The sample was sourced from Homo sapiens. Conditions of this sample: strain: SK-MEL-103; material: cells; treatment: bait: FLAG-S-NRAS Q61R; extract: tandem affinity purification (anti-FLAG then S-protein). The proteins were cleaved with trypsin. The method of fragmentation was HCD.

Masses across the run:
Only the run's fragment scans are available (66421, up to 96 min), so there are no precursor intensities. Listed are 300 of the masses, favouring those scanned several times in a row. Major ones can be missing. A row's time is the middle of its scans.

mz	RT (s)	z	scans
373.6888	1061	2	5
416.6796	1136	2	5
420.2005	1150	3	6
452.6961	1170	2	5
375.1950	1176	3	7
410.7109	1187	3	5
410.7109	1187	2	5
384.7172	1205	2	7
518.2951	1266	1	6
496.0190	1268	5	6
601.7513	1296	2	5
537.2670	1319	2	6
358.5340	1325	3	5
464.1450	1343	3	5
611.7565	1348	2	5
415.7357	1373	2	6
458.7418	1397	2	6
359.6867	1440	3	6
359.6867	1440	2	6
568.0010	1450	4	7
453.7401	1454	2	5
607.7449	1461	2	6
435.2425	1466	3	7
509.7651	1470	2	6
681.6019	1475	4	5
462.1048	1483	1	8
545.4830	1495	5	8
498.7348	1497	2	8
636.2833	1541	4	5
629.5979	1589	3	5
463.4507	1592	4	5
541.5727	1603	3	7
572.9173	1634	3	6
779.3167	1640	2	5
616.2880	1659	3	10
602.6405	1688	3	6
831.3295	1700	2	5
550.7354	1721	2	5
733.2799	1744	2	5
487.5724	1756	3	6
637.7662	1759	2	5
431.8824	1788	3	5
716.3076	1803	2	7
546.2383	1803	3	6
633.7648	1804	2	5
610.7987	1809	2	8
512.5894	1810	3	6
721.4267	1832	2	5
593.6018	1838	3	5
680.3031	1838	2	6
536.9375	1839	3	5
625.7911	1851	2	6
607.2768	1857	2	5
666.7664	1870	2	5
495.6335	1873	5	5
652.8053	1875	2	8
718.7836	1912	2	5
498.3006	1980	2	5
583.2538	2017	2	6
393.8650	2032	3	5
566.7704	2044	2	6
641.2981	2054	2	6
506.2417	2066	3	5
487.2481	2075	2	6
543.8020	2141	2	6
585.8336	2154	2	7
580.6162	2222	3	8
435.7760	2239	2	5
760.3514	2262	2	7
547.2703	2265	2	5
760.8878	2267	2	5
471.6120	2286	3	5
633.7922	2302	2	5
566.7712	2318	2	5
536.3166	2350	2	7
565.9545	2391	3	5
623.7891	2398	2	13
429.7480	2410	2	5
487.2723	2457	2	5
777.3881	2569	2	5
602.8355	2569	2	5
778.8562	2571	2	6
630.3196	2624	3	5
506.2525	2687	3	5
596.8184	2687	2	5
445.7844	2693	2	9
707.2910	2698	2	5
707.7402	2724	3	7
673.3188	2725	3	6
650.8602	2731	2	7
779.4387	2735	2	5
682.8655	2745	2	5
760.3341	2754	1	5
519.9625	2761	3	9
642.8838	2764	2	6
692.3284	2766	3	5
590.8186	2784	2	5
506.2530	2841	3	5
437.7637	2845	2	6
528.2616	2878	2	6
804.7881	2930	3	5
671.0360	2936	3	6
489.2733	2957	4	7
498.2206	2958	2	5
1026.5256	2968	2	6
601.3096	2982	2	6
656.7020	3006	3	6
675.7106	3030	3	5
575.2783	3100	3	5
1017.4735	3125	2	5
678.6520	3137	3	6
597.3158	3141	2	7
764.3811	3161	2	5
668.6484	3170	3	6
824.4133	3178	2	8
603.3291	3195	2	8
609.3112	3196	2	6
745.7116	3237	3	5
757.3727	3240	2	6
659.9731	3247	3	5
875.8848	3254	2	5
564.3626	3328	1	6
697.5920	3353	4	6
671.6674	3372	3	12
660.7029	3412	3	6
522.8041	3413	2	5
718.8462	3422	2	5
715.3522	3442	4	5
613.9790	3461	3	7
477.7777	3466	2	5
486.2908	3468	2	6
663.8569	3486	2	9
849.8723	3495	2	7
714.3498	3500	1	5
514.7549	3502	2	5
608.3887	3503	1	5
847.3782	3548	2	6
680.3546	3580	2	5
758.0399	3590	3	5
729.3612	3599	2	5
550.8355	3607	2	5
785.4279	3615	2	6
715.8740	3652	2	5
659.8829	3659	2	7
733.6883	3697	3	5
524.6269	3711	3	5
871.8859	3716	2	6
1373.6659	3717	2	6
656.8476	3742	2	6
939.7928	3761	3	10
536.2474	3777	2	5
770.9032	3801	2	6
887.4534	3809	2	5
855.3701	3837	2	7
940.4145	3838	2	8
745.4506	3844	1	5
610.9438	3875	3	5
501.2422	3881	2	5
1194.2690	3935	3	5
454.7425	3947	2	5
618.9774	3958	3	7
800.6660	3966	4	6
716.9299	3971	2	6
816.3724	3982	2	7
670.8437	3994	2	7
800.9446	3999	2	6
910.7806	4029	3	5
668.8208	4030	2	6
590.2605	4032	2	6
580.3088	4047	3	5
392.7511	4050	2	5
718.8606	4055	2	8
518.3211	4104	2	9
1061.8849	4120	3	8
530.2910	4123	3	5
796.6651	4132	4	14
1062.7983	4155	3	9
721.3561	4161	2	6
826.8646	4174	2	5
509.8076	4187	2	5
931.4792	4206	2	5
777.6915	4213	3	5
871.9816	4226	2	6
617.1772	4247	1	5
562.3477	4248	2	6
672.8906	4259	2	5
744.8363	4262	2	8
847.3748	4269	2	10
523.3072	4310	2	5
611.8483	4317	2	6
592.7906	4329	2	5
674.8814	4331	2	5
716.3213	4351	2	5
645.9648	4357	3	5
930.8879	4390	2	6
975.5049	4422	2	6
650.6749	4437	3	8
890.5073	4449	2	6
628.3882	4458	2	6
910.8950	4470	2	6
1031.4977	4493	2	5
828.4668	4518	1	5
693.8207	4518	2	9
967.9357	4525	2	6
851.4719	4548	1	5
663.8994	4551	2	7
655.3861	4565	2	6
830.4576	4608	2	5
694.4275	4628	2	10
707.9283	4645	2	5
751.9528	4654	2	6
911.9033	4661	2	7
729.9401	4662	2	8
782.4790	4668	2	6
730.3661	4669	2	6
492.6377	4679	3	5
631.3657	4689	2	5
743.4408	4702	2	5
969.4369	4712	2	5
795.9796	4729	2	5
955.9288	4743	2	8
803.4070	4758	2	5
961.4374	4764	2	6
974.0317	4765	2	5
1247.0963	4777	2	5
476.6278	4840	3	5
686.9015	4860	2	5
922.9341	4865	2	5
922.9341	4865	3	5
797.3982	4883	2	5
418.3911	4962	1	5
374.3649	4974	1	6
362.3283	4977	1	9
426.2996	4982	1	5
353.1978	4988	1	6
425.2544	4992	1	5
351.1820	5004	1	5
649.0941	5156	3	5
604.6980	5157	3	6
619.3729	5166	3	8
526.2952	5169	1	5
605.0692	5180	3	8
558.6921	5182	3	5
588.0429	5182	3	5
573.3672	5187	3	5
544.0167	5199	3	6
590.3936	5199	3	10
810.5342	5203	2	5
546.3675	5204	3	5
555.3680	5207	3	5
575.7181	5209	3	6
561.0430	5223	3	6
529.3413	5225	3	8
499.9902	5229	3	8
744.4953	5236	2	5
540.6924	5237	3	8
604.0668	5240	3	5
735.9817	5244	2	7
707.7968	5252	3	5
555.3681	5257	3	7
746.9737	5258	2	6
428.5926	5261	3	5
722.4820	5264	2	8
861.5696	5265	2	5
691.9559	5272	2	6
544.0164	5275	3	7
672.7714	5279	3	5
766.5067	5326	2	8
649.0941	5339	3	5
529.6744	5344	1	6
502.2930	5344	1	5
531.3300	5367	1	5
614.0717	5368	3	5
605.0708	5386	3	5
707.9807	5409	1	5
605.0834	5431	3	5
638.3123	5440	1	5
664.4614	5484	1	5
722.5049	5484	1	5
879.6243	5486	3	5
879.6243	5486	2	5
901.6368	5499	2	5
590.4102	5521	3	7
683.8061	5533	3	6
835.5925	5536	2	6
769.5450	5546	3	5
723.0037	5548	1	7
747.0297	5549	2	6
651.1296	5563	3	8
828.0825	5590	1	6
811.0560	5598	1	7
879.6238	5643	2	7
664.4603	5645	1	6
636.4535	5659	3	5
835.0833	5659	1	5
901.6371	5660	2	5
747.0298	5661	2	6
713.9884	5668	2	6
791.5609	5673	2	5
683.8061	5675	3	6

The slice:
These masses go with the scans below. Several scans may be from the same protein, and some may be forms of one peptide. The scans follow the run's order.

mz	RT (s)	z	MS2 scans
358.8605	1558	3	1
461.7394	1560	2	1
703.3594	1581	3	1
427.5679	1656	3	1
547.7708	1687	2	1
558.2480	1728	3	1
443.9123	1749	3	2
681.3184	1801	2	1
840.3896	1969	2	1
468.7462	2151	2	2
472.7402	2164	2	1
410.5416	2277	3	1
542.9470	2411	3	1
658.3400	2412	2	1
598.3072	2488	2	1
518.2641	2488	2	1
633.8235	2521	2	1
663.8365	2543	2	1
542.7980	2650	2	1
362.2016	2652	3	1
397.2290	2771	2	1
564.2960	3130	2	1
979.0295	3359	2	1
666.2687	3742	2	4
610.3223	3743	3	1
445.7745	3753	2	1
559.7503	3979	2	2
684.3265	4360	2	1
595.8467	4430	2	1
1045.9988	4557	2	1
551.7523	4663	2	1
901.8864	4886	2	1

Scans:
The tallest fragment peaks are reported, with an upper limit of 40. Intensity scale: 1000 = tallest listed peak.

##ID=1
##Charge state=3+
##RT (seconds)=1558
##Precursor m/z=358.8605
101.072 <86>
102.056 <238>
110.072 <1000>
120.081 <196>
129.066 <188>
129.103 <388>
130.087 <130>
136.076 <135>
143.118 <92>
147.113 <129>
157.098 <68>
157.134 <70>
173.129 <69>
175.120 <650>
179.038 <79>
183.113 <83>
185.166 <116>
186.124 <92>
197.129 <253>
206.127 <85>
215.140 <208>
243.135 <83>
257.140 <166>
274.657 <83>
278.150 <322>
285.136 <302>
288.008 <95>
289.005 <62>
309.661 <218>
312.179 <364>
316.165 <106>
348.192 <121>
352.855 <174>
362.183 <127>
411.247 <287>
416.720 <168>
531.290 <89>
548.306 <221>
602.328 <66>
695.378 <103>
What each peak is: 175.120 [y1 +R], 312.179 [y2 +H], 411.247 [y3 +V], 206.127 [y3 2+], 548.306 [y4 +H], 274.657 [y4 2+], 695.378 [y5 +F], 348.192 [y5 2+], 416.720 [y6 2+ +H], 278.150 [y6 3+], 243.135 [b2 +EI], 362.183 [b3-H2O], 102.056 [a1], 215.140 [a2], 352.855 [prec-H2O 3+], 257.140 [internal HF-CO], 285.136 [internal HF], 110.072 [H immonium], 120.081 [F immonium]
Best hit: EIHFHVHR [secure, 99%]

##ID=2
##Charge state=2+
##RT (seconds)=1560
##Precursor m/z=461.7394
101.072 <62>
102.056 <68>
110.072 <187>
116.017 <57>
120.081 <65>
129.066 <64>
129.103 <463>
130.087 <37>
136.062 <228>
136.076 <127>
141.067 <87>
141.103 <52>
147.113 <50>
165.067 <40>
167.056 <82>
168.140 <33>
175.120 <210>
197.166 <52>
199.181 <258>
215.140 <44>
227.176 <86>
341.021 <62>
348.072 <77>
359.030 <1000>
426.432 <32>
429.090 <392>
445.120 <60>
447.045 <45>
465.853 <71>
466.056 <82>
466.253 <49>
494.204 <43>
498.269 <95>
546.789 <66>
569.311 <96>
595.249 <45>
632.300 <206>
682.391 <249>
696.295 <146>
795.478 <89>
What each peak is: 175.120 [y1 +R], 494.204 [y4 +M(+15.99)GD], 595.249 [y5 +T], 696.295 [y6 +T], 227.176 [b2 +LL], 632.300 [y6-CH4SO], 199.181 [a2]
Best hit: LLTTM(+15.99)GDR [favoured, 80%]

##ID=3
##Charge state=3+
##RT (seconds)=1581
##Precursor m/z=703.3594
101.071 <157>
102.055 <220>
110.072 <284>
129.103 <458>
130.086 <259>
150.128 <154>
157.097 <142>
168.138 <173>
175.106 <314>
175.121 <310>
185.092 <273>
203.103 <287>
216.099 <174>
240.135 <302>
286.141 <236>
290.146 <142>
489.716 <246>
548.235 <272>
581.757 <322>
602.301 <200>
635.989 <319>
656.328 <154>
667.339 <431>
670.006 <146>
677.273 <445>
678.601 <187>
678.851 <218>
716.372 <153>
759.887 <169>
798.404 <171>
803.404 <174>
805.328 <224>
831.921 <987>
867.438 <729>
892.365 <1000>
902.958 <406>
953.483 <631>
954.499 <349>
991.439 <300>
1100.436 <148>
What each peak is: 175.121 [y1 +R], 798.404 [y8], 954.499 [y10 +GV], 716.372 [y14 2+], 759.887 [y15 2+ +S], 803.404 [y16 2+ +S], 831.921 [y17 2+ +G], 867.438 [y18 2+ +A], 902.958 [y19 2+ +A], 953.483 [y20 2+ +T], 635.989 [y20 3+], 203.103 [b2 +TT], 185.092 [b2-H2O], 286.141 [b3-H2O], 175.106 [a2], 129.103 [internal GV-CO], 157.097 [internal GV], 216.099 [internal AGS], 102.055 [E immonium], 110.072 [H immonium]
Best hit: TTTAAGSSHSRPGVPVEGSPGR [probable, 90%]

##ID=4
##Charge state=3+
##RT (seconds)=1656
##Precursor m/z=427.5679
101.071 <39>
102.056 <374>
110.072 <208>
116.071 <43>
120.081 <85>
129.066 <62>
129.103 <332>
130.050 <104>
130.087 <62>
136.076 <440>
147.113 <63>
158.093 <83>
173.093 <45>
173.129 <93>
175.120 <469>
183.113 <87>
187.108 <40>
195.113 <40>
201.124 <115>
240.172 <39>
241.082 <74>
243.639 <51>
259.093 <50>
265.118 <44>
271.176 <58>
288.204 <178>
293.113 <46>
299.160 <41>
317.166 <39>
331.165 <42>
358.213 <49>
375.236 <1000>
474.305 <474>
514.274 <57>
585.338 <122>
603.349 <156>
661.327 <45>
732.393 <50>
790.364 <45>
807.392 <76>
What each peak is: 175.120 [y1 +R], 288.204 [y2 +L], 375.236 [y3 +S], 474.305 [y4 +V], 603.349 [y5 +E], 732.393 [y6 +E], 129.103 [b2 2+ +KK], 807.392 [b6], 158.093 [y1-NH3], 271.176 [y2-NH3], 358.213 [y3-NH3], 585.338 [y5-H2O], 240.172 [b2-NH3], 661.327 [b5-NH3], 331.165 [b5-NH3 2+], 790.364 [b6-NH3], 173.129 [internal SL-CO], 183.113 [internal SL-H2O], 187.108 [internal VS], 201.124 [internal SL], 241.082 [internal EE-H2O], 259.093 [internal EE], 265.118 [internal YE-CO], 293.113 [internal YE], 102.056 [E immonium], 136.076 [Y immonium]
Best hit: KKYEEEVSLR [secure, 99%]

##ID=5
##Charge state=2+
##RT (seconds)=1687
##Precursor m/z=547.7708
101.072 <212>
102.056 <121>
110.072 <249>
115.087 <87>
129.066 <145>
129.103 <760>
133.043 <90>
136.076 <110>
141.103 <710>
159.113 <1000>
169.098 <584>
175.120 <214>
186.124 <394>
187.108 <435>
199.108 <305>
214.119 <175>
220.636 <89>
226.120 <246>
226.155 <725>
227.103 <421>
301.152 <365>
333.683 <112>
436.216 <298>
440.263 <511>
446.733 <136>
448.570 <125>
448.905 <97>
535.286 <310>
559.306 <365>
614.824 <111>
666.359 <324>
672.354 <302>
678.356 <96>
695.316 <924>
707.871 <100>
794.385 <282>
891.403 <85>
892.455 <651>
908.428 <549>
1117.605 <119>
What each peak is: 175.120 [y1 +R], 436.216 [y4 +SSS], 535.286 [y5 +V], 695.316 [y6 +C(+57.02)], 794.385 [y7 +V], 908.428 [y8 +N], 187.108 [b2 +SV], 301.152 [b3 +N], 891.403 [y8-NH3], 169.098 [b2-H2O], 159.113 [a2], 133.043 [C(cam) immonium]
Best hit: SVNVC(+57.02)VSSSR [secure, 99%]

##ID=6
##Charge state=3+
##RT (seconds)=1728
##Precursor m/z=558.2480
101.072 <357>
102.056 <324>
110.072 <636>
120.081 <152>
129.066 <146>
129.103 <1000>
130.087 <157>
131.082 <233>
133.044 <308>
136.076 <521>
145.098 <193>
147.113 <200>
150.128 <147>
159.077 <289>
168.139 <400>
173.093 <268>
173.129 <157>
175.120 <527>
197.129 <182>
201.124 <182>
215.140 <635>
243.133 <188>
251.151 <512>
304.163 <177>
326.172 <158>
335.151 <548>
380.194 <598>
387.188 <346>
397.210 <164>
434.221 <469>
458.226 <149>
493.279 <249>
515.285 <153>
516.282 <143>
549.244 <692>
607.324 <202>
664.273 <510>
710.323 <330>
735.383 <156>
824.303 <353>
What each peak is: 175.120 [y1 +R], 335.151 [y2 +C(+57.02)], 434.221 [y3 +V], 549.244 [y4 +D], 664.273 [y5 +D], 824.303 [y6 +C(+57.02)], 251.151 [b2 +LH], 380.194 [b3 +E], 493.279 [b4 +I], 607.324 [b5 +N], 304.163 [b5 2+], 735.383 [b6 +Q], 215.140 [internal EI-CO], 243.133 [internal EI], 101.072 [Q immonium], 102.056 [E immonium], 110.072 [H immonium], 133.044 [C(cam) immonium]
Best hit: LHEINQNC(+57.02)DDVC(+57.02)R [secure, 99%]

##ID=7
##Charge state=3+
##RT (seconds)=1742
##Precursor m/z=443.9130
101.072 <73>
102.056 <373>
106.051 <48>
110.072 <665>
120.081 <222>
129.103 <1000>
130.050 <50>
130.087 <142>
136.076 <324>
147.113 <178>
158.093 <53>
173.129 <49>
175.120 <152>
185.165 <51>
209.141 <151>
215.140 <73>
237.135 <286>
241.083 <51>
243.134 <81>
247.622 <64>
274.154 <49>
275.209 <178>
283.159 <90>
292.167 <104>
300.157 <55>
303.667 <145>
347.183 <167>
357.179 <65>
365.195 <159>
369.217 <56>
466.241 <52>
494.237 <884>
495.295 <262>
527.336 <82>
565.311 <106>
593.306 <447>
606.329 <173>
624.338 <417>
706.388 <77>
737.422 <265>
What each peak is: 147.113 [y1 +K], 275.209 [y2 +K], 495.295 [y4 +GY], 624.338 [y5 +E], 737.422 [y6 +L], 369.217 [y6 2+], 237.135 [b2 +HV], 365.195 [b3 +Q], 494.237 [b4 +E], 247.622 [b4 2+], 593.306 [b5 +V], 706.388 [b6 +L], 129.103 [y1-H2O], 130.087 [y1-NH3], 606.329 [y5-H2O], 303.667 [y5-H2O 2+], 347.183 [b3-H2O], 209.141 [a2], 466.241 [a4], 565.311 [a5], 215.140 [internal LE-CO], 243.134 [internal LE], 292.167 [internal YK], 300.157 [internal LEG], 357.179 [internal VQE], 101.072 [Q immonium], 102.056 [E immonium], 110.072 [H immonium], 136.076 [Y immonium]
Best hit: HVQEVLEGYKK [secure, 99%]

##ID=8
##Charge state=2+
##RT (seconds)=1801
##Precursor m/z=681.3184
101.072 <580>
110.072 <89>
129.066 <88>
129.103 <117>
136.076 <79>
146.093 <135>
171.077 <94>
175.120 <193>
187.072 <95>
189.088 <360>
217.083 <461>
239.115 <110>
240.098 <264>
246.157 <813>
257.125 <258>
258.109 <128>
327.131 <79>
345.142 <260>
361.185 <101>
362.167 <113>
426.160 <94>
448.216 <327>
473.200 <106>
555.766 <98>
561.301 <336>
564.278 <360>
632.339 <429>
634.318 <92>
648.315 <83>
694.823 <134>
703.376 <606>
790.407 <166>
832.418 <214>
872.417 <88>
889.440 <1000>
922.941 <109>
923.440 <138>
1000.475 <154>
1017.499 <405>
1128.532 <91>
What each peak is: 175.120 [y1 +R], 246.157 [y2 +A], 361.185 [y3 +D], 448.216 [y4 +S], 561.301 [y5 +L], 632.339 [y6 +A], 703.376 [y7 +A], 832.418 [y8 +E], 889.440 [y9 +G], 1017.499 [y10 +Q], 217.083 [b2 +SE], 345.142 [b3 +Q], 473.200 [b4 +Q], 872.417 [y9-NH3], 1000.475 [y10-NH3], 1128.532 [y11-NH3], 564.278 [y11-H2O 2+], 327.131 [b3-H2O], 189.088 [a2], 187.072 [internal GE], 240.098 [internal EQ-H2O], 257.125 [internal QQ], 258.109 [internal EQ], 101.072 [Q immonium]
Best hit: SEQQGEAALSDAR [secure, 99%]

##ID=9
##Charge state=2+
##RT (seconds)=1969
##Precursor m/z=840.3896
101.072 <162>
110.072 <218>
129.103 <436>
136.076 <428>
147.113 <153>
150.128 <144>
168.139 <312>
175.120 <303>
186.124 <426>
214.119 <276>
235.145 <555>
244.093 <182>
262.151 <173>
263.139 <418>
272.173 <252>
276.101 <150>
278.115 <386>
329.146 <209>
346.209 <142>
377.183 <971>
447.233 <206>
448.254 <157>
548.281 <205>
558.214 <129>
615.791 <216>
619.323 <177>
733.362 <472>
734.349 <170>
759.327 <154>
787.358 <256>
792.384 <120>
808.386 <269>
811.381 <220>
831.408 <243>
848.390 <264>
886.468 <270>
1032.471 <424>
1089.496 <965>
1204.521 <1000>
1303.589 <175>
What each peak is: 175.120 [y1 +R], 262.151 [y2 +S], 447.233 [y4 +GQ], 548.281 [y5 +T], 619.323 [y6 +A], 733.362 [y7 +N], 848.390 [y8 +N(+0.98)], 1032.471 [y10 +PS], 1089.496 [y11 +G], 1204.521 [y12 +D], 1303.589 [y13 +V], 263.139 [b2 +VY], 377.183 [b3 +N], 235.145 [a2], 186.124 [internal NV-CO], 214.119 [internal NV], 278.115 [internal YN], 329.146 [internal NVD], 101.072 [Q immonium], 136.076 [Y immonium]
Best hit: VYNVDGPSN(+0.98)NATGQSR [favoured, 75%]; VYNVDGPSNN(+0.98)ATGQSR [outside chance, 25%]
The peaks do not settle the modification site.

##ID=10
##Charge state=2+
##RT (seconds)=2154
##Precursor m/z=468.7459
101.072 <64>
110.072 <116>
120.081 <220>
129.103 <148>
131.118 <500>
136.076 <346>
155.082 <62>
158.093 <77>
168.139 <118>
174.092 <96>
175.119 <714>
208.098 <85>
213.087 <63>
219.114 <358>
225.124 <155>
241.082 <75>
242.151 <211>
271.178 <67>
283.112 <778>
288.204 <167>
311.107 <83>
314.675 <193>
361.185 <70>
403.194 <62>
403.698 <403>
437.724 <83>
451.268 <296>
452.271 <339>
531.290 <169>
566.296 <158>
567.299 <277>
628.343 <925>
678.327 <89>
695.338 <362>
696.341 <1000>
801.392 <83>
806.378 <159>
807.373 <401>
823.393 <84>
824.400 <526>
What each peak is: 175.119 [y1 +R], 288.204 [y2 +L], 451.268 [y3 +Y], 566.296 [y4 +D], 695.338 [y5 +E], 823.393 [y6 +Q], 242.151 [b2 +IQ], 158.093 [y1-NH3], 271.178 [y2-NH3], 403.194 [y6-H2O 2+], 225.124 [b2-NH3], 101.072 [Q immonium], 136.076 [Y immonium]
Best hit: IQEDYLR [secure, 99%]

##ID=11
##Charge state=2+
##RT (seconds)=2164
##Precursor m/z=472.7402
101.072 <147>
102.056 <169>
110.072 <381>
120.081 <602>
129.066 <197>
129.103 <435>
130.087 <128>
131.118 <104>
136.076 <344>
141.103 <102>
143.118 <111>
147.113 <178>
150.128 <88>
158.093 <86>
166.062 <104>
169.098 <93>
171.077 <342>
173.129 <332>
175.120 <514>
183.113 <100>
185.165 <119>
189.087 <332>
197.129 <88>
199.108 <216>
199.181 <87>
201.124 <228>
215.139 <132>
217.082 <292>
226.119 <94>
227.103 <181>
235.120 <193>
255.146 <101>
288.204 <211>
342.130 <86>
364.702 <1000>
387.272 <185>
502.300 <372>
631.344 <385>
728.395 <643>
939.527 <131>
What each peak is: 175.120 [y1 +R], 288.204 [y2 +I], 387.272 [y3 +V], 502.300 [y4 +D], 631.344 [y5 +E], 728.395 [y6 +P], 364.702 [y6 2+], 217.082 [b2 +TD], 158.093 [y1-NH3], 189.087 [a2], 199.108 [internal PE-CO], 227.103 [internal PE], 342.130 [internal DPE], 102.056 [E immonium]
Best hit: TDPEDVIR [secure, 99%]

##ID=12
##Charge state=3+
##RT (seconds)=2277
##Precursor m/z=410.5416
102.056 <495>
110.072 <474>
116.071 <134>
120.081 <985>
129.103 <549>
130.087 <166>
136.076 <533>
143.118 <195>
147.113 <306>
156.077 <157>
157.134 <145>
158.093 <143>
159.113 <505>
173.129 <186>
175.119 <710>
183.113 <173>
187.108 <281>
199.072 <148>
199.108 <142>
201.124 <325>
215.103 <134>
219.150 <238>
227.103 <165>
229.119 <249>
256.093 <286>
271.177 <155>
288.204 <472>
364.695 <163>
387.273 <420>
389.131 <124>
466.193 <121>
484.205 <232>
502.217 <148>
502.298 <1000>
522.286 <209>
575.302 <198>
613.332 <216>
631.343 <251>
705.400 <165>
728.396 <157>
Against scan 11, the neutral mass is about 285.14 Da heavier. Recurring here: that scan's y1, y2, y3, y4, y5 and y6. Moved by the same mass: that scan's b2 to 502.217 (b5 here).
What each peak is: 175.119 [y1 +R], 288.204 [y2 +I], 387.273 [y3 +V], 502.298 [y4 +D], 631.343 [y5 +E], 728.396 [y6 +P], 229.119 [b2 +LN(+0.98)], 502.217 [b5 +GTD], 158.093 [y1-NH3], 271.177 [y2-NH3], 613.332 [y5-H2O], 484.205 [b5-H2O], 201.124 [a2], 389.131 [internal N(+0.98)GTD], 102.056 [E immonium]
Best hit: LN(+0.98)GTDPEDVIR [secure, 98%]

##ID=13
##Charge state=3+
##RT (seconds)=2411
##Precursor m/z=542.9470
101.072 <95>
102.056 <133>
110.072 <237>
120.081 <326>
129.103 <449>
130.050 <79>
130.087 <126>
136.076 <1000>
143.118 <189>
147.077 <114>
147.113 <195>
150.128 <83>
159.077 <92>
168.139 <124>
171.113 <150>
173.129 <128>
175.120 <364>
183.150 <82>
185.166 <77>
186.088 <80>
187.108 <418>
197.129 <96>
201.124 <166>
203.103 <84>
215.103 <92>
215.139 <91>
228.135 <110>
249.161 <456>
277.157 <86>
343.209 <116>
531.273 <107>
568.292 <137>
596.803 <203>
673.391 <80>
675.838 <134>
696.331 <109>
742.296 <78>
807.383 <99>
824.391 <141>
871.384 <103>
What each peak is: 175.120 [y1 +R], 696.331 [y5], 824.391 [y6 +Q], 568.292 [y9 2+ +PTL], 596.803 [y10 2+ +G], 675.838 [y12 2+ +SA], 277.157 [b2 +YL], 249.161 [a2], 101.072 [Q immonium], 136.076 [Y immonium]
Best hit: YLSAGPTLQYDKDR [probable, 90%]

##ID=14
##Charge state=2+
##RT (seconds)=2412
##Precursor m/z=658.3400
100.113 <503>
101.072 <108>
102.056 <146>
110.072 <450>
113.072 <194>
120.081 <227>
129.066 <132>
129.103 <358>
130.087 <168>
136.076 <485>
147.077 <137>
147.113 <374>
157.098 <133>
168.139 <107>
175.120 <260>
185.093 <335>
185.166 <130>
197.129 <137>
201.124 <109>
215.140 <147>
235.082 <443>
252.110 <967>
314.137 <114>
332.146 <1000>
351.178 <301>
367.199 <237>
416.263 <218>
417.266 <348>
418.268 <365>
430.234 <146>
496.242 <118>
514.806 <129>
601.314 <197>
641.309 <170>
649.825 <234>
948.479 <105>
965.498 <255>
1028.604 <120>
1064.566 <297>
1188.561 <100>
What each peak is: 147.113 [y1 +K], 367.199 [y3 +GY], 496.242 [y4 +E], 965.498 [y8], 1064.566 [y9 +V], 601.314 [y10 2+ +H], 252.110 [b2 +NH], 351.178 [b3 +V], 129.103 [y1-H2O], 130.087 [y1-NH3], 948.479 [y8-NH3], 235.082 [b2-NH3], 649.825 [prec-NH3 2+], 101.072 [Q immonium], 102.056 [E immonium], 110.072 [H immonium], 136.076 [Y immonium]
Best hit: NHVQEVLEGYK [secure, 99%]

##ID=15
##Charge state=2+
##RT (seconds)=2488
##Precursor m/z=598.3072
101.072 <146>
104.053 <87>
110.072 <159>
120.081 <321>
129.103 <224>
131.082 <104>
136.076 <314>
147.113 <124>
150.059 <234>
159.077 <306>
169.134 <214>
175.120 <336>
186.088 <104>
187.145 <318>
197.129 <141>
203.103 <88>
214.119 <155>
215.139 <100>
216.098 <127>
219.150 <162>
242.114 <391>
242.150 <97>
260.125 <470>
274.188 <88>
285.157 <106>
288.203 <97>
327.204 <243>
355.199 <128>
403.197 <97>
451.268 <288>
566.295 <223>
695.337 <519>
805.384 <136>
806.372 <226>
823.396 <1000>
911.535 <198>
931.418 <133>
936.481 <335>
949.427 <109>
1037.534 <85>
Compared with scan 10, this peptide measures about 259.12 Da heavier. The peaks in common include that scan's y1, y2, y3, y4, y5 and y6.
What each peak is: 175.120 [y1 +R], 288.203 [y2 +L], 451.268 [y3 +Y], 566.295 [y4 +D], 695.337 [y5 +E], 823.396 [y6 +Q], 936.481 [y7 +I], 1037.534 [y8 +T], 159.077 [b2 +TG], 260.125 [b3 +T], 805.384 [y6-H2O], 806.372 [y6-NH3], 403.197 [y6-H2O 2+], 242.114 [b3-H2O], 355.199 [b4-H2O], 131.082 [a2], 187.145 [internal TI-CO], 197.129 [internal TI-H2O], 215.139 [internal TI], 242.150 [internal IQ], 101.072 [Q immonium], 136.076 [Y immonium]
Best hit: TGTIQEDYLR [secure, 99%]

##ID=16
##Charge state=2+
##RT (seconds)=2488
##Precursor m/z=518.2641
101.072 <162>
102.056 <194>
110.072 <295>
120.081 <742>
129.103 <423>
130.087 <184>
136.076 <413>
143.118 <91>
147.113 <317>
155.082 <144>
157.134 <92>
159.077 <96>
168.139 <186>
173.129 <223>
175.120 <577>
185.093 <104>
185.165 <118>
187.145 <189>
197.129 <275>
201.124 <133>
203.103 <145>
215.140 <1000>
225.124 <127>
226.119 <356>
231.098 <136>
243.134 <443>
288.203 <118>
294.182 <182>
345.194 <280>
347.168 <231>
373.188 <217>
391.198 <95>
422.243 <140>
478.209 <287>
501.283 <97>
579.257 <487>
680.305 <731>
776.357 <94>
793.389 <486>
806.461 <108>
What each peak is: 175.120 [y1 +R], 347.168 [y3 +GD], 478.209 [y4 +M], 579.257 [y5 +T], 680.305 [y6 +T], 793.389 [y7 +L], 243.134 [b2 +EL], 231.098 [y4-NH3 2+], 776.357 [y7-NH3], 225.124 [b2-H2O], 102.056 [a1], 215.140 [a2], 185.093 [internal TT-H2O], 203.103 [internal TT]
Best hit: ELLTTMGDR [secure, 99%]

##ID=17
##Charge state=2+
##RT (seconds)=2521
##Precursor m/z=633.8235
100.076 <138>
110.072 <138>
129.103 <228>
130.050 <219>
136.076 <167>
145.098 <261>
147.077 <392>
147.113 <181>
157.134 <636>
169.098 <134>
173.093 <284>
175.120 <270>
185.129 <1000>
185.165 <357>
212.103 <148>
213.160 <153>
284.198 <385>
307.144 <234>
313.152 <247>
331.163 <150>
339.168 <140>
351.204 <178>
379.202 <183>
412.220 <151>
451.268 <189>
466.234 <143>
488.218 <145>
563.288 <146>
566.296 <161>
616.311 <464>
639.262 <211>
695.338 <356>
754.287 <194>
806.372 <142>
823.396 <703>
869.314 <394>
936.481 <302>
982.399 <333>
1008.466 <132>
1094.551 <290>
Compared with scan 15, this peptide measures about 71.03 Da heavier. Recurring here: scan 15's y1, y3, y4, y5, y6 and y7. Moved by the same mass: scan 15's b3 to 331.163 (b4 here).
What each peak is: 175.120 [y1 +R], 451.268 [y3 +YL], 566.296 [y4 +D], 695.338 [y5 +E], 823.396 [y6 +Q], 936.481 [y7 +I], 1094.551 [y9 +GT], 173.093 [b2 +AT], 331.163 [b4 +GT], 339.168 [y5-H2O 2+], 806.372 [y6-NH3], 212.103 [b3-H2O], 313.152 [b4-H2O], 145.098 [a2], 136.076 [Y immonium]
Best hit: ATGTIQEDYLR [secure, 99%]

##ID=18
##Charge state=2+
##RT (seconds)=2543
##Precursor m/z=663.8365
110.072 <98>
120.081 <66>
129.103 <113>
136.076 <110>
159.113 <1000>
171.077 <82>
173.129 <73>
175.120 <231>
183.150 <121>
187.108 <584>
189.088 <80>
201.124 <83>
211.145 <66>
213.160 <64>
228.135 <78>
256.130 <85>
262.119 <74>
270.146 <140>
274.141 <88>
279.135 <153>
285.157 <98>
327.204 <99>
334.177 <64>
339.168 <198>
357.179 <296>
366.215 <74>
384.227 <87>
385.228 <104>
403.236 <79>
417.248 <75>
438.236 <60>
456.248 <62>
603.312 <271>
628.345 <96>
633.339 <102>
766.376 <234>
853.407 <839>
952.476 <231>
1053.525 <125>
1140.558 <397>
What each peak is: 175.120 [y1 +R], 417.248 [y3 +LE], 603.312 [y5 +GE], 766.376 [y6 +Y], 853.407 [y7 +S], 952.476 [y8 +V], 1053.525 [y9 +T], 1140.558 [y10 +S], 187.108 [b2 +SV], 274.141 [b3 +S], 256.130 [b3-H2O], 357.179 [b4-H2O], 456.248 [b5-H2O], 159.113 [a2], 171.077 [internal ST-H2O], 173.129 [internal TV-CO], 189.088 [internal ST], 201.124 [internal TV], 136.076 [Y immonium]
Best hit: SVSTVSYGELER [secure, 99%]

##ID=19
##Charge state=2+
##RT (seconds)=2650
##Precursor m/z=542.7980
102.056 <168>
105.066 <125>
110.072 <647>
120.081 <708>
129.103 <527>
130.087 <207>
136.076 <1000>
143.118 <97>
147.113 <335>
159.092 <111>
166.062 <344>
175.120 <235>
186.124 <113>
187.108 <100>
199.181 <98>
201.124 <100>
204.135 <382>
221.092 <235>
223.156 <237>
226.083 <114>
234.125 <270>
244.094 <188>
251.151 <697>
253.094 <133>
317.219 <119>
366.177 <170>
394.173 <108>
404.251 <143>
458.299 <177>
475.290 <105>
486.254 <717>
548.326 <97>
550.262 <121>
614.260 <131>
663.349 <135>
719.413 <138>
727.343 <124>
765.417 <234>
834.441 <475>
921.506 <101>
What each peak is: 147.113 [y1 +K], 204.135 [y2 +G], 317.219 [y3 +L], 404.251 [y4 +S], 475.290 [y5 +A], 719.413 [y7 +ML], 834.441 [y8 +D], 486.254 [y9 2+ +H], 251.151 [b2 +LH], 366.177 [b3 +D], 129.103 [y1-H2O], 130.087 [y1-NH3], 186.124 [y2-H2O], 187.108 [y2-NH3], 223.156 [a2], 201.124 [internal SL], 253.094 [internal HD], 110.072 [H immonium]
Best hit: LHDMLASLGK [secure, 99%]

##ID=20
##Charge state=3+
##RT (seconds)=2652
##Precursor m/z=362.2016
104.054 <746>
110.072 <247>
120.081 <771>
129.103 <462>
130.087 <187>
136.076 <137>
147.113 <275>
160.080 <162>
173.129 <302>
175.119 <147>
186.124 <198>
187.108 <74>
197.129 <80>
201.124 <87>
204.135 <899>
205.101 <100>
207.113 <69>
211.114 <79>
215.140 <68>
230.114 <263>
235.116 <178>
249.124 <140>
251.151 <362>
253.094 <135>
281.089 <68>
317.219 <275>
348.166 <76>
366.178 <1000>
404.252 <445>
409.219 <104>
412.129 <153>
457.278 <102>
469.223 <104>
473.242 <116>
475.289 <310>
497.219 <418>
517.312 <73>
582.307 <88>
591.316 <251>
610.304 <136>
The same neutral mass as scan 19, at another charge and at about the same time. Shared peaks include scan 19's b2, b3, y1, y2, y3, y4 and y5.
What each peak is: 147.113 [y1 +K], 204.135 [y2 +G], 317.219 [y3 +L], 404.252 [y4 +S], 475.289 [y5 +A], 251.151 [b2 +LH], 366.178 [b3 +D], 497.219 [b4 +M], 610.304 [b5 +L], 129.103 [y1-H2O], 130.087 [y1-NH3], 186.124 [y2-H2O], 187.108 [y2-NH3], 457.278 [y5-H2O], 348.166 [b3-H2O], 469.223 [a4], 582.307 [a5], 173.129 [internal SL-CO], 201.124 [internal SL], 253.094 [internal HD], 104.054 [M immonium], 110.072 [H immonium]
Best hit: LHDMLASLGK [secure, 99%]

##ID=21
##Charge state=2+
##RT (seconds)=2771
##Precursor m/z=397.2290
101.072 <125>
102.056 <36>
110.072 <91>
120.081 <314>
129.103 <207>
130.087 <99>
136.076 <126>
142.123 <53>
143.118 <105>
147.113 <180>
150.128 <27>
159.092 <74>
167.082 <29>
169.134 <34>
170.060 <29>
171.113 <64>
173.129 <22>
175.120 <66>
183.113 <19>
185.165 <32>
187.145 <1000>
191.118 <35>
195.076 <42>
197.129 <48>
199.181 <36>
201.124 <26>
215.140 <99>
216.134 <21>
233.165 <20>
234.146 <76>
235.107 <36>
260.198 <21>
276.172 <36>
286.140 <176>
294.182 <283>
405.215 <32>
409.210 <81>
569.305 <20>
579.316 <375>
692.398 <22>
What each peak is: 147.113 [y1 +K], 294.182 [y2 +F], 409.210 [y3 +D], 579.316 [y5 +GI], 692.398 [y6 +I], 215.140 [b2 +TI], 129.103 [y1-H2O], 130.087 [y1-NH3], 276.172 [y2-H2O], 197.129 [b2-H2O], 187.145 [a2], 143.118 [internal IG-CO], 171.113 [internal IG], 286.140 [internal GID], 120.081 [F immonium]
Best hit: TIGIDFK [secure, 99%]

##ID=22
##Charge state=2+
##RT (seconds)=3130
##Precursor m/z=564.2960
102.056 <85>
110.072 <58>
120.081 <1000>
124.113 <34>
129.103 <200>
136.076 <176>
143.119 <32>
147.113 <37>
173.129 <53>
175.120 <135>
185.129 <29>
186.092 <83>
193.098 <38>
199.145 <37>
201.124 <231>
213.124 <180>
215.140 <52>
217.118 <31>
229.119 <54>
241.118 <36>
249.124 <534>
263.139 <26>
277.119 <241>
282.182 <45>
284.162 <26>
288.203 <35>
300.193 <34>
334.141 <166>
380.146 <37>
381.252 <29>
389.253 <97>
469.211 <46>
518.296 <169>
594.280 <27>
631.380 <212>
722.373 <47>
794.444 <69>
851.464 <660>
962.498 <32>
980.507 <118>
What each peak is: 175.120 [y1 +R], 288.203 [y2 +L], 389.253 [y3 +T], 518.296 [y4 +E], 631.380 [y5 +I], 794.444 [y6 +Y], 851.464 [y7 +G], 980.507 [y8 +E], 277.119 [b2 +FE], 334.141 [b3 +G], 962.498 [y8-H2O], 249.124 [a2], 215.140 [internal TL], 102.056 [E immonium], 120.081 [F immonium], 136.076 [Y immonium]
Best hit: FEGYIETLR [secure, 99%]

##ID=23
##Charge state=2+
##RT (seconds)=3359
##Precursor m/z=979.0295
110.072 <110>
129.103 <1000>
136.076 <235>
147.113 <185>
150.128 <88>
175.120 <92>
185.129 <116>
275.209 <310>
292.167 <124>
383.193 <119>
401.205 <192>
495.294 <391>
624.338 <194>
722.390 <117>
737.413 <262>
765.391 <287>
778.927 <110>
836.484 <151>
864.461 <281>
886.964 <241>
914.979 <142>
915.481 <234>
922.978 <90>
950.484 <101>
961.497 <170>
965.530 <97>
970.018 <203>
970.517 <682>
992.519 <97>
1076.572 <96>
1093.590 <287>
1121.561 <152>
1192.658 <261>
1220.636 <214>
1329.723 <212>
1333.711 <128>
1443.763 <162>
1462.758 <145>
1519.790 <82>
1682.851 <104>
Compared with scan 7, the neutral mass is about 627.33 Da heavier. Shared peaks include scan 7's y1, y2, y4 and y5. Moved by the same mass: scan 7's b2 to 864.461 (b8 here), b3 to 992.519 (b9 here), b4 to 1121.561 (b10 here), b5 to 1220.636 (b11 here), b6 to 1333.711 (b12 here).
What each peak is: 147.113 [y1 +K], 275.209 [y2 +K], 495.294 [y4 +GY], 624.338 [y5 +E], 836.484 [y7 +VL], 965.530 [y8 +E], 1093.590 [y9 +Q], 1192.658 [y10 +V], 1329.723 [y11 +H], 1443.763 [y12 +N], 722.390 [y12 2+], 778.927 [y13 2+ +L], 886.964 [y15 2+ +SE], 185.129 [b2 +LA], 401.205 [b4 +SE], 765.391 [b7 +LNH], 864.461 [b8 +V], 992.519 [b9 +Q], 1121.561 [b10 +E], 1220.636 [b11 +V], 1333.711 [b12 +L], 1462.758 [b13 +E], 1519.790 [b14 +G], 1682.851 [b15 +Y], 129.103 [y1-H2O], 1076.572 [y9-NH3], 383.193 [b4-H2O], 970.018 [prec-H2O 2+], 970.517 [prec-NH3 2+], 292.167 [internal YK], 110.072 [H immonium], 136.076 [Y immonium]
Best hit: LASELNHVQEVLEGYKK [secure, 99%]

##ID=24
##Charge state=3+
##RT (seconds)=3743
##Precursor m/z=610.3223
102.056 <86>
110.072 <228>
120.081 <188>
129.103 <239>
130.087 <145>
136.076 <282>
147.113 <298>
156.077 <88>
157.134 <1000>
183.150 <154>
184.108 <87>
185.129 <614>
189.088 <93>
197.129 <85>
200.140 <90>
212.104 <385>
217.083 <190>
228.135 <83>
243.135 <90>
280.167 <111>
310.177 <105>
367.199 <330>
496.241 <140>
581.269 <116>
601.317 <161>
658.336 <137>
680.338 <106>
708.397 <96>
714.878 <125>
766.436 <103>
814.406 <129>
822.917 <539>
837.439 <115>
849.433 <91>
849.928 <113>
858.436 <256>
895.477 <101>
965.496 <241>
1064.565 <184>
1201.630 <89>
Relative to scan 23, this peptide measures about 128.10 Da lighter. The peaks in common include that scan's b2 and y1. Shifted by that mass: that scan's y4 to 367.199 (y3 here), y5 to 496.241 (y4 here), y7 to 708.397 (y6 here), y8 to 837.439 (y7 here), y9 to 965.496 (y8 here).
What each peak is: 147.113 [y1 +K], 310.177 [y2 +Y], 367.199 [y3 +G], 496.241 [y4 +E], 708.397 [y6 +VL], 837.439 [y7 +E], 965.496 [y8 +Q], 1064.565 [y9 +V], 1201.630 [y10 +H], 601.317 [y10 2+], 658.336 [y11 2+ +N], 714.878 [y12 2+ +L], 822.917 [y14 2+ +SE], 858.436 [y15 2+ +A], 185.129 [b2 +LA], 129.103 [y1-H2O], 130.087 [y1-NH3], 814.406 [y14-NH3 2+], 849.433 [y15-H2O 2+], 849.928 [y15-NH3 2+], 157.134 [a2], 189.088 [internal SE-CO], 200.140 [internal LN-CO], 217.083 [internal SE], 228.135 [internal LN], 243.135 [internal EL], 102.056 [E immonium], 110.072 [H immonium], 136.076 [Y immonium]
Best hit: LASELNHVQEVLEGYK [secure, 99%]

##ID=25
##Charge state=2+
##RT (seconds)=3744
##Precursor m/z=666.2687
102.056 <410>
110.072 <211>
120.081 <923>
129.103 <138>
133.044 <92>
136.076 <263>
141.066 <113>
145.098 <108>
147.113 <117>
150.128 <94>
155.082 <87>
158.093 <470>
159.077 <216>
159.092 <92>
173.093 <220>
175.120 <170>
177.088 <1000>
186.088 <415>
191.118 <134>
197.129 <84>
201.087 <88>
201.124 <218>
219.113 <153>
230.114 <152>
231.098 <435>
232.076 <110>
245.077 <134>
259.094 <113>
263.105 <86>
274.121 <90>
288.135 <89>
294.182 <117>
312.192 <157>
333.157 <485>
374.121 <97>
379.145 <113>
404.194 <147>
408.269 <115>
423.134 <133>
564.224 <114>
What each peak is: 177.088 [y2 +TG], 186.088 [b2 +NA], 333.157 [b3 +F], 404.194 [b4 +A], 564.224 [b5 +C(+57.02)], 159.077 [y2-H2O], 230.114 [y3-H2O], 158.093 [a2], 145.098 [internal AT-CO], 155.082 [internal AT-H2O], 173.093 [internal AT], 191.118 [internal AF-CO], 201.087 [internal EA], 219.113 [internal AF], 231.098 [internal EE-CO], 232.076 [internal AC(+57.02)], 245.077 [internal DE], 259.094 [internal EE], 263.105 [internal FD], 374.121 [internal DEE], 379.145 [internal FAC(+57.02)], 423.134 [internal C(+57.02)FD], 102.056 [E immonium], 120.081 [F immonium], 133.044 [C(cam) immonium]
Best hit: NAFAC(+57.02)FDEEATG [probable, 85%]

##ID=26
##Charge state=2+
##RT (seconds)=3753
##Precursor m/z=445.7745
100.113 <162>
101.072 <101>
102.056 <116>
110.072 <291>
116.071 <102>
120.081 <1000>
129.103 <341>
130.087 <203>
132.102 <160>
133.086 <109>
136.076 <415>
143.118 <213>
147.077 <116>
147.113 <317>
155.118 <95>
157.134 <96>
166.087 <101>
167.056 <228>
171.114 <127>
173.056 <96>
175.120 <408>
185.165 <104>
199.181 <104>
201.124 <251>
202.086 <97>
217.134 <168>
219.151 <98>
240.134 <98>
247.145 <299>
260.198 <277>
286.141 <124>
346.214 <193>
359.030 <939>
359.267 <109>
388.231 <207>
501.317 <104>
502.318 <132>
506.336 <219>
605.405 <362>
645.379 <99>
What each peak is: 147.113 [y1 +K], 260.198 [y2 +L], 359.267 [y3 +V], 506.336 [y4 +F], 605.405 [y5 +V], 173.056 [b2 +DG], 286.141 [b3 +I], 129.103 [y1-H2O], 130.087 [y1-NH3], 346.214 [internal VFV], 120.081 [F immonium]
Best hit: DGIVFVLK [secure, 99%]

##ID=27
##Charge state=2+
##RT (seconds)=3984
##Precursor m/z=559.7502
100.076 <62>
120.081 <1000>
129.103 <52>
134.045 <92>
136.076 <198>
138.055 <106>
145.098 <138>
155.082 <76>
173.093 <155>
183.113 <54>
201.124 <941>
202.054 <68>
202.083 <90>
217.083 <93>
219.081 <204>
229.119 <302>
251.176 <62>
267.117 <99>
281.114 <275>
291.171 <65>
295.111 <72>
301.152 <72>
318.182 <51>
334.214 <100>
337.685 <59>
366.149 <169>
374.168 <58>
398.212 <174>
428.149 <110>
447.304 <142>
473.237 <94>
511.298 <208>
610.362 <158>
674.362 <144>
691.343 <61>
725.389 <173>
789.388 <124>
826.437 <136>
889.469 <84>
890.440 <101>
What each peak is: 134.045 [y1 +D], 281.114 [y2 +F], 428.149 [y3 +M(+15.99)], 173.093 [b2 +AT], 374.168 [b4 +SN], 473.237 [b5 +V], 691.343 [b7 +FA], 155.082 [b2-H2O], 145.098 [a2], 301.152 [internal SNV], 318.182 [internal VFA], 366.149 [internal FAM(+15.99)], 120.081 [F immonium]
Best hit: ATSNVFAM(+15.99)FD [secure, 99%]

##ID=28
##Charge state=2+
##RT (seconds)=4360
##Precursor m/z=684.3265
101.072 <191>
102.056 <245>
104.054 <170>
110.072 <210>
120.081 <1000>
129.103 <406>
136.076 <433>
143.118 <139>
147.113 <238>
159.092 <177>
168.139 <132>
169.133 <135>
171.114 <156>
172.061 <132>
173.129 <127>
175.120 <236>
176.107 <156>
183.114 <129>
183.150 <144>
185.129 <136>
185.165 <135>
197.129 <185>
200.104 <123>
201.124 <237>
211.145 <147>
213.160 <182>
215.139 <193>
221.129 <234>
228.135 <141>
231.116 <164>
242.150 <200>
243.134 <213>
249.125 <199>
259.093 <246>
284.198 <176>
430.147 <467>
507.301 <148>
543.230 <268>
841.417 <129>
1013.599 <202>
What each peak is: 147.113 [y1 +K], 841.417 [y7], 249.125 [b2 +FT], 129.103 [y1-H2O], 231.116 [b2-H2O], 221.129 [a2], 102.056 [E immonium], 104.054 [M immonium], 120.081 [F immonium]
Best hit: FTMFLTM(+15.99)FGEK [uncertain, 45%]

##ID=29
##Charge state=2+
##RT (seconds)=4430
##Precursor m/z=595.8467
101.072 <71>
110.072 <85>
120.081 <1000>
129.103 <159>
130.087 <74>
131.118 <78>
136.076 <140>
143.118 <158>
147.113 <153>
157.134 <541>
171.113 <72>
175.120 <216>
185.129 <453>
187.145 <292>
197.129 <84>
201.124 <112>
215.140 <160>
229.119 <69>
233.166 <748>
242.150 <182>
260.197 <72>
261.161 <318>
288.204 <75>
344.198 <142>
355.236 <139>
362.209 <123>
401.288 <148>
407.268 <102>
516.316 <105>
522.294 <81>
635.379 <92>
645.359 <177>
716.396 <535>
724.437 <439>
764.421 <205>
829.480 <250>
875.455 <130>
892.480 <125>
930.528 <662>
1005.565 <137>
What each peak is: 175.120 [y1 +R], 288.204 [y2 +L], 401.288 [y3 +I], 516.316 [y4 +D], 645.359 [y5 +E], 716.396 [y6 +A], 829.480 [y7 +L], 930.528 [y8 +T], 261.161 [b2 +FL], 362.209 [b3 +T], 344.198 [b3-H2O], 233.166 [a2], 157.134 [internal LA-CO], 185.129 [internal LA], 187.145 [internal LT-CO], 197.129 [internal LT-H2O], 201.124 [internal DI-CO], 215.140 [internal LT], 229.119 [internal DI], 120.081 [F immonium]
Best hit: FLTLAEDILR [secure, 99%]

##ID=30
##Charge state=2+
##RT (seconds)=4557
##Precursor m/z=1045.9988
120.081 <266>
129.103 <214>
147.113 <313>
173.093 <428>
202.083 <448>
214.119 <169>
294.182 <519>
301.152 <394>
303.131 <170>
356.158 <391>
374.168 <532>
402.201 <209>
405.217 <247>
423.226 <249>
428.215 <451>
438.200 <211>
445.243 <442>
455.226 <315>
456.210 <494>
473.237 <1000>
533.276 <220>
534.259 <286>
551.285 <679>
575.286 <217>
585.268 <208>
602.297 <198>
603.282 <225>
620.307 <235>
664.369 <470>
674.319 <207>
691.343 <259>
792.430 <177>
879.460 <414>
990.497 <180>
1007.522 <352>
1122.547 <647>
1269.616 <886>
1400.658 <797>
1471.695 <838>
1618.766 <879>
Relative to scan 27, this peptide measures about 972.50 Da heavier. Shared peaks include that scan's b2, b4, b5 and b7. Shifted by that mass: scan 27's y3 to 1400.658 (y11 here).
What each peak is: 147.113 [y1 +K], 294.182 [y2 +F], 423.226 [y3 +E], 551.285 [y4 +Q], 664.369 [y5 +I], 792.430 [y6 +Q], 879.460 [y7 +S], 1007.522 [y8 +Q], 1122.547 [y9 +D], 1269.616 [y10 +F], 1400.658 [y11 +M], 1471.695 [y12 +A], 1618.766 [y13 +F], 173.093 [b2 +AT], 374.168 [b4 +SN], 473.237 [b5 +V], 620.307 [b6 +F], 691.343 [b7 +A], 129.103 [y1-H2O], 405.217 [y3-H2O], 533.276 [y4-H2O], 534.259 [y4-NH3], 990.497 [y8-NH3], 356.158 [b4-H2O], 455.226 [b5-H2O], 456.210 [b5-NH3], 602.297 [b6-H2O], 603.282 [b6-NH3], 674.319 [b7-NH3], 445.243 [a5], 202.083 [internal SN], 214.119 [internal NV], 301.152 [internal SNV], 303.131 [internal TSN], 402.201 [internal TSNV], 120.081 [F immonium]
Best hit: ATSNVFAMFDQSQIQEFK [secure, 99%]

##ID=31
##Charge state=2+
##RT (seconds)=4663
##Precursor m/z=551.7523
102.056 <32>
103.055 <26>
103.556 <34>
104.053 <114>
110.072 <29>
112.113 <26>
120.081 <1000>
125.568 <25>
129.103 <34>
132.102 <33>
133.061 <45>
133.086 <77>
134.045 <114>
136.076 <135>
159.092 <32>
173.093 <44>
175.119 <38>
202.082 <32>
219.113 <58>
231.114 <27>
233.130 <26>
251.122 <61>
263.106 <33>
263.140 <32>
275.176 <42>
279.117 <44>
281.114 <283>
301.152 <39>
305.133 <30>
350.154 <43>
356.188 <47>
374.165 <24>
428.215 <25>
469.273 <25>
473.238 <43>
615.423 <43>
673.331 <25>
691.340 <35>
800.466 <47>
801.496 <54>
Compared with scan 27, the neutral mass is about 16.00 Da lighter. Recurring here: scan 27's b2, b4, b5, b7, y1 and y2.
What each peak is: 134.045 [y1 +D], 281.114 [y2 +F], 173.093 [b2 +AT], 374.165 [b4 +SN], 473.238 [b5 +V], 691.340 [b7 +FA], 263.106 [y2-H2O], 673.331 [b7-H2O], 202.082 [internal SN], 219.113 [internal FA], 251.122 [internal MF-CO], 279.117 [internal MF], 301.152 [internal SNV], 350.154 [internal FAM], 104.053 [M immonium], 120.081 [F immonium]
Best hit: ATSNVFAMFD [secure, 99%]

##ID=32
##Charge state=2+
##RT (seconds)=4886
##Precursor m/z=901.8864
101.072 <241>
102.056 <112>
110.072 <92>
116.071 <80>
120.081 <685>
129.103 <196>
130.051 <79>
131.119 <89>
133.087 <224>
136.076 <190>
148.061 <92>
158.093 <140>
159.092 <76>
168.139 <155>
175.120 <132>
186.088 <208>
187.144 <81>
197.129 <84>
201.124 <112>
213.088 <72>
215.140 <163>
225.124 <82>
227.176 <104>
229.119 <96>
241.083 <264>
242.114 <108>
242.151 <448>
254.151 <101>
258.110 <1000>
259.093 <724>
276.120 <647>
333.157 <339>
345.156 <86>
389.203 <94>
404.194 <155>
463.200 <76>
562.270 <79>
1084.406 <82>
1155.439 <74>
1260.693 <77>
Against scan 25, this peptide measures about 471.24 Da heavier. Recurring here: that scan's b2, b3 and b4.
What each peak is: 148.061 [y1 +E], 276.120 [y2 +Q], 389.203 [y3 +I], 186.088 [b2 +NA], 333.157 [b3 +F], 404.194 [b4 +A], 1084.406 [b9], 1155.439 [b10 +A], 130.051 [y1-H2O], 258.110 [y2-H2O], 259.093 [y2-NH3], 158.093 [a2], 187.144 [internal TI-CO], 197.129 [internal TI-H2O], 215.140 [internal TI], 242.151 [internal IQ], 101.072 [Q immonium], 102.056 [E immonium], 120.081 [F immonium]
Best hit: NAFAC(+57.02)FDEEATGTIQE [secure, 99%]

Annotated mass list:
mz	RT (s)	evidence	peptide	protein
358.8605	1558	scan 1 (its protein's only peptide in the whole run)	EIHFHVHR	LCLAT1 (rests on one peptide)
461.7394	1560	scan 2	LLTTM(+15.99)GDR (uncertain)	MYL12A (or a close relative), if the peptide is right
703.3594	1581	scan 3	TTTAAGSSHSRPGVPVEGSPGR	CNNM3
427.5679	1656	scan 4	KKYEEEVSLR	KRT86 (or a close relative), a contaminant
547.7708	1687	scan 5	SVNVC(+57.02)VSSSR	KRT86 (or a close relative), a contaminant
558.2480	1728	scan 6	LHEINQNC(+57.02)DDVC(+57.02)R	RAB35
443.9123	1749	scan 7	HVQEVLEGYKK	KRT86 (or a close relative), a contaminant
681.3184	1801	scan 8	SEQQGEAALSDAR	KRT86 (or a close relative), a contaminant
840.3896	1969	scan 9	VYNVDGPSN(+0.98)NATGQSR (site uncertain)	VANGL1
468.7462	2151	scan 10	IQEDYLR	MYL12A (or a close relative)
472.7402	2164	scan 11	TDPEDVIR	MYL12A (or a close relative)
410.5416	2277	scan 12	LN(+0.98)GTDPEDVIR	MYL12A (or a close relative)
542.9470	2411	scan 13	YLSAGPTLQYDKDR	VANGL1
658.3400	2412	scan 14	NHVQEVLEGYK	KRT86 (or a close relative), a contaminant
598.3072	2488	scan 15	TGTIQEDYLR	MYL12A (or a close relative)
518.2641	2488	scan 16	ELLTTMGDR	MYL12A (or a close relative)
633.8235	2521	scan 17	ATGTIQEDYLR	MYL12A (or a close relative)
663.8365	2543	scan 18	SVSTVSYGELER	MYH14
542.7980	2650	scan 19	LHDMLASLGK	MYL12A (or a close relative)
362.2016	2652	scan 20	LHDMLASLGK	MYL12A (or a close relative)
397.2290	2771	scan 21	TIGIDFK	RAB10 (or a close relative)
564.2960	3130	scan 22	FEGYIETLR	KRT86 (or a close relative), a contaminant
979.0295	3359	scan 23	LASELNHVQEVLEGYKK	KRT86 (or a close relative), a contaminant
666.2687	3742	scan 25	NAFAC(+57.02)FDEEATG	MYL12A (or a close relative)
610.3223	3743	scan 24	LASELNHVQEVLEGYK	KRT86 (or a close relative), a contaminant
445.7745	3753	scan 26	DGIVFVLK	VANGL1
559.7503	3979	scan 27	ATSNVFAM(+15.99)FD	MYL12A (or a close relative)
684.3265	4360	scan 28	FTMFLTM(+15.99)FGEK (only a guess)	MYL12A (or a close relative), if the peptide is right
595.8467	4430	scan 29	FLTLAEDILR	RAB10
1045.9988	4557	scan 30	ATSNVFAMFDQSQIQEFK	MYL12A (or a close relative)
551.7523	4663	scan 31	ATSNVFAMFD	MYL12A (or a close relative)
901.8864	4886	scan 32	NAFAC(+57.02)FDEEATGTIQE	MYL12A (or a close relative)

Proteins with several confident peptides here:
- Scans 4, 5, 7, 8, 14, 22, 23 and 24: 8 peptides of Keratin, type II cuticular Hb6 (KRT86, O43790), a common contaminant. These scans cover residues 155-163, 176-201, 353-365 and 423-432 of its 486 residues. Each could also come from a close relative.
- Scans 9, 13 and 26: 3 peptides of Vang-like protein 1 (VANGL1, Q8TAA9). These scans cover residues 311-326, 444-457 and 477-484 of its 524 residues.
- Scans 10, 11, 12, 15, 16, 17, 19, 20, 25, 27, 30, 31 and 32: 11 peptides of Myosin regulatory light chain 12A (MYL12A, P19105). These scans cover residues 17-34, 53-62 and 93-132 of its 171 residues. Each could also come from a close relative. Scans 2 and 28 may belong here too.
- Scans 21 and 29: 2 peptides of Ras-related protein Rab-10 (RAB10, P61026). These scans cover residues 41-47 and 163-172 of its 200 residues. 1 of the peptides could also come from a close relative.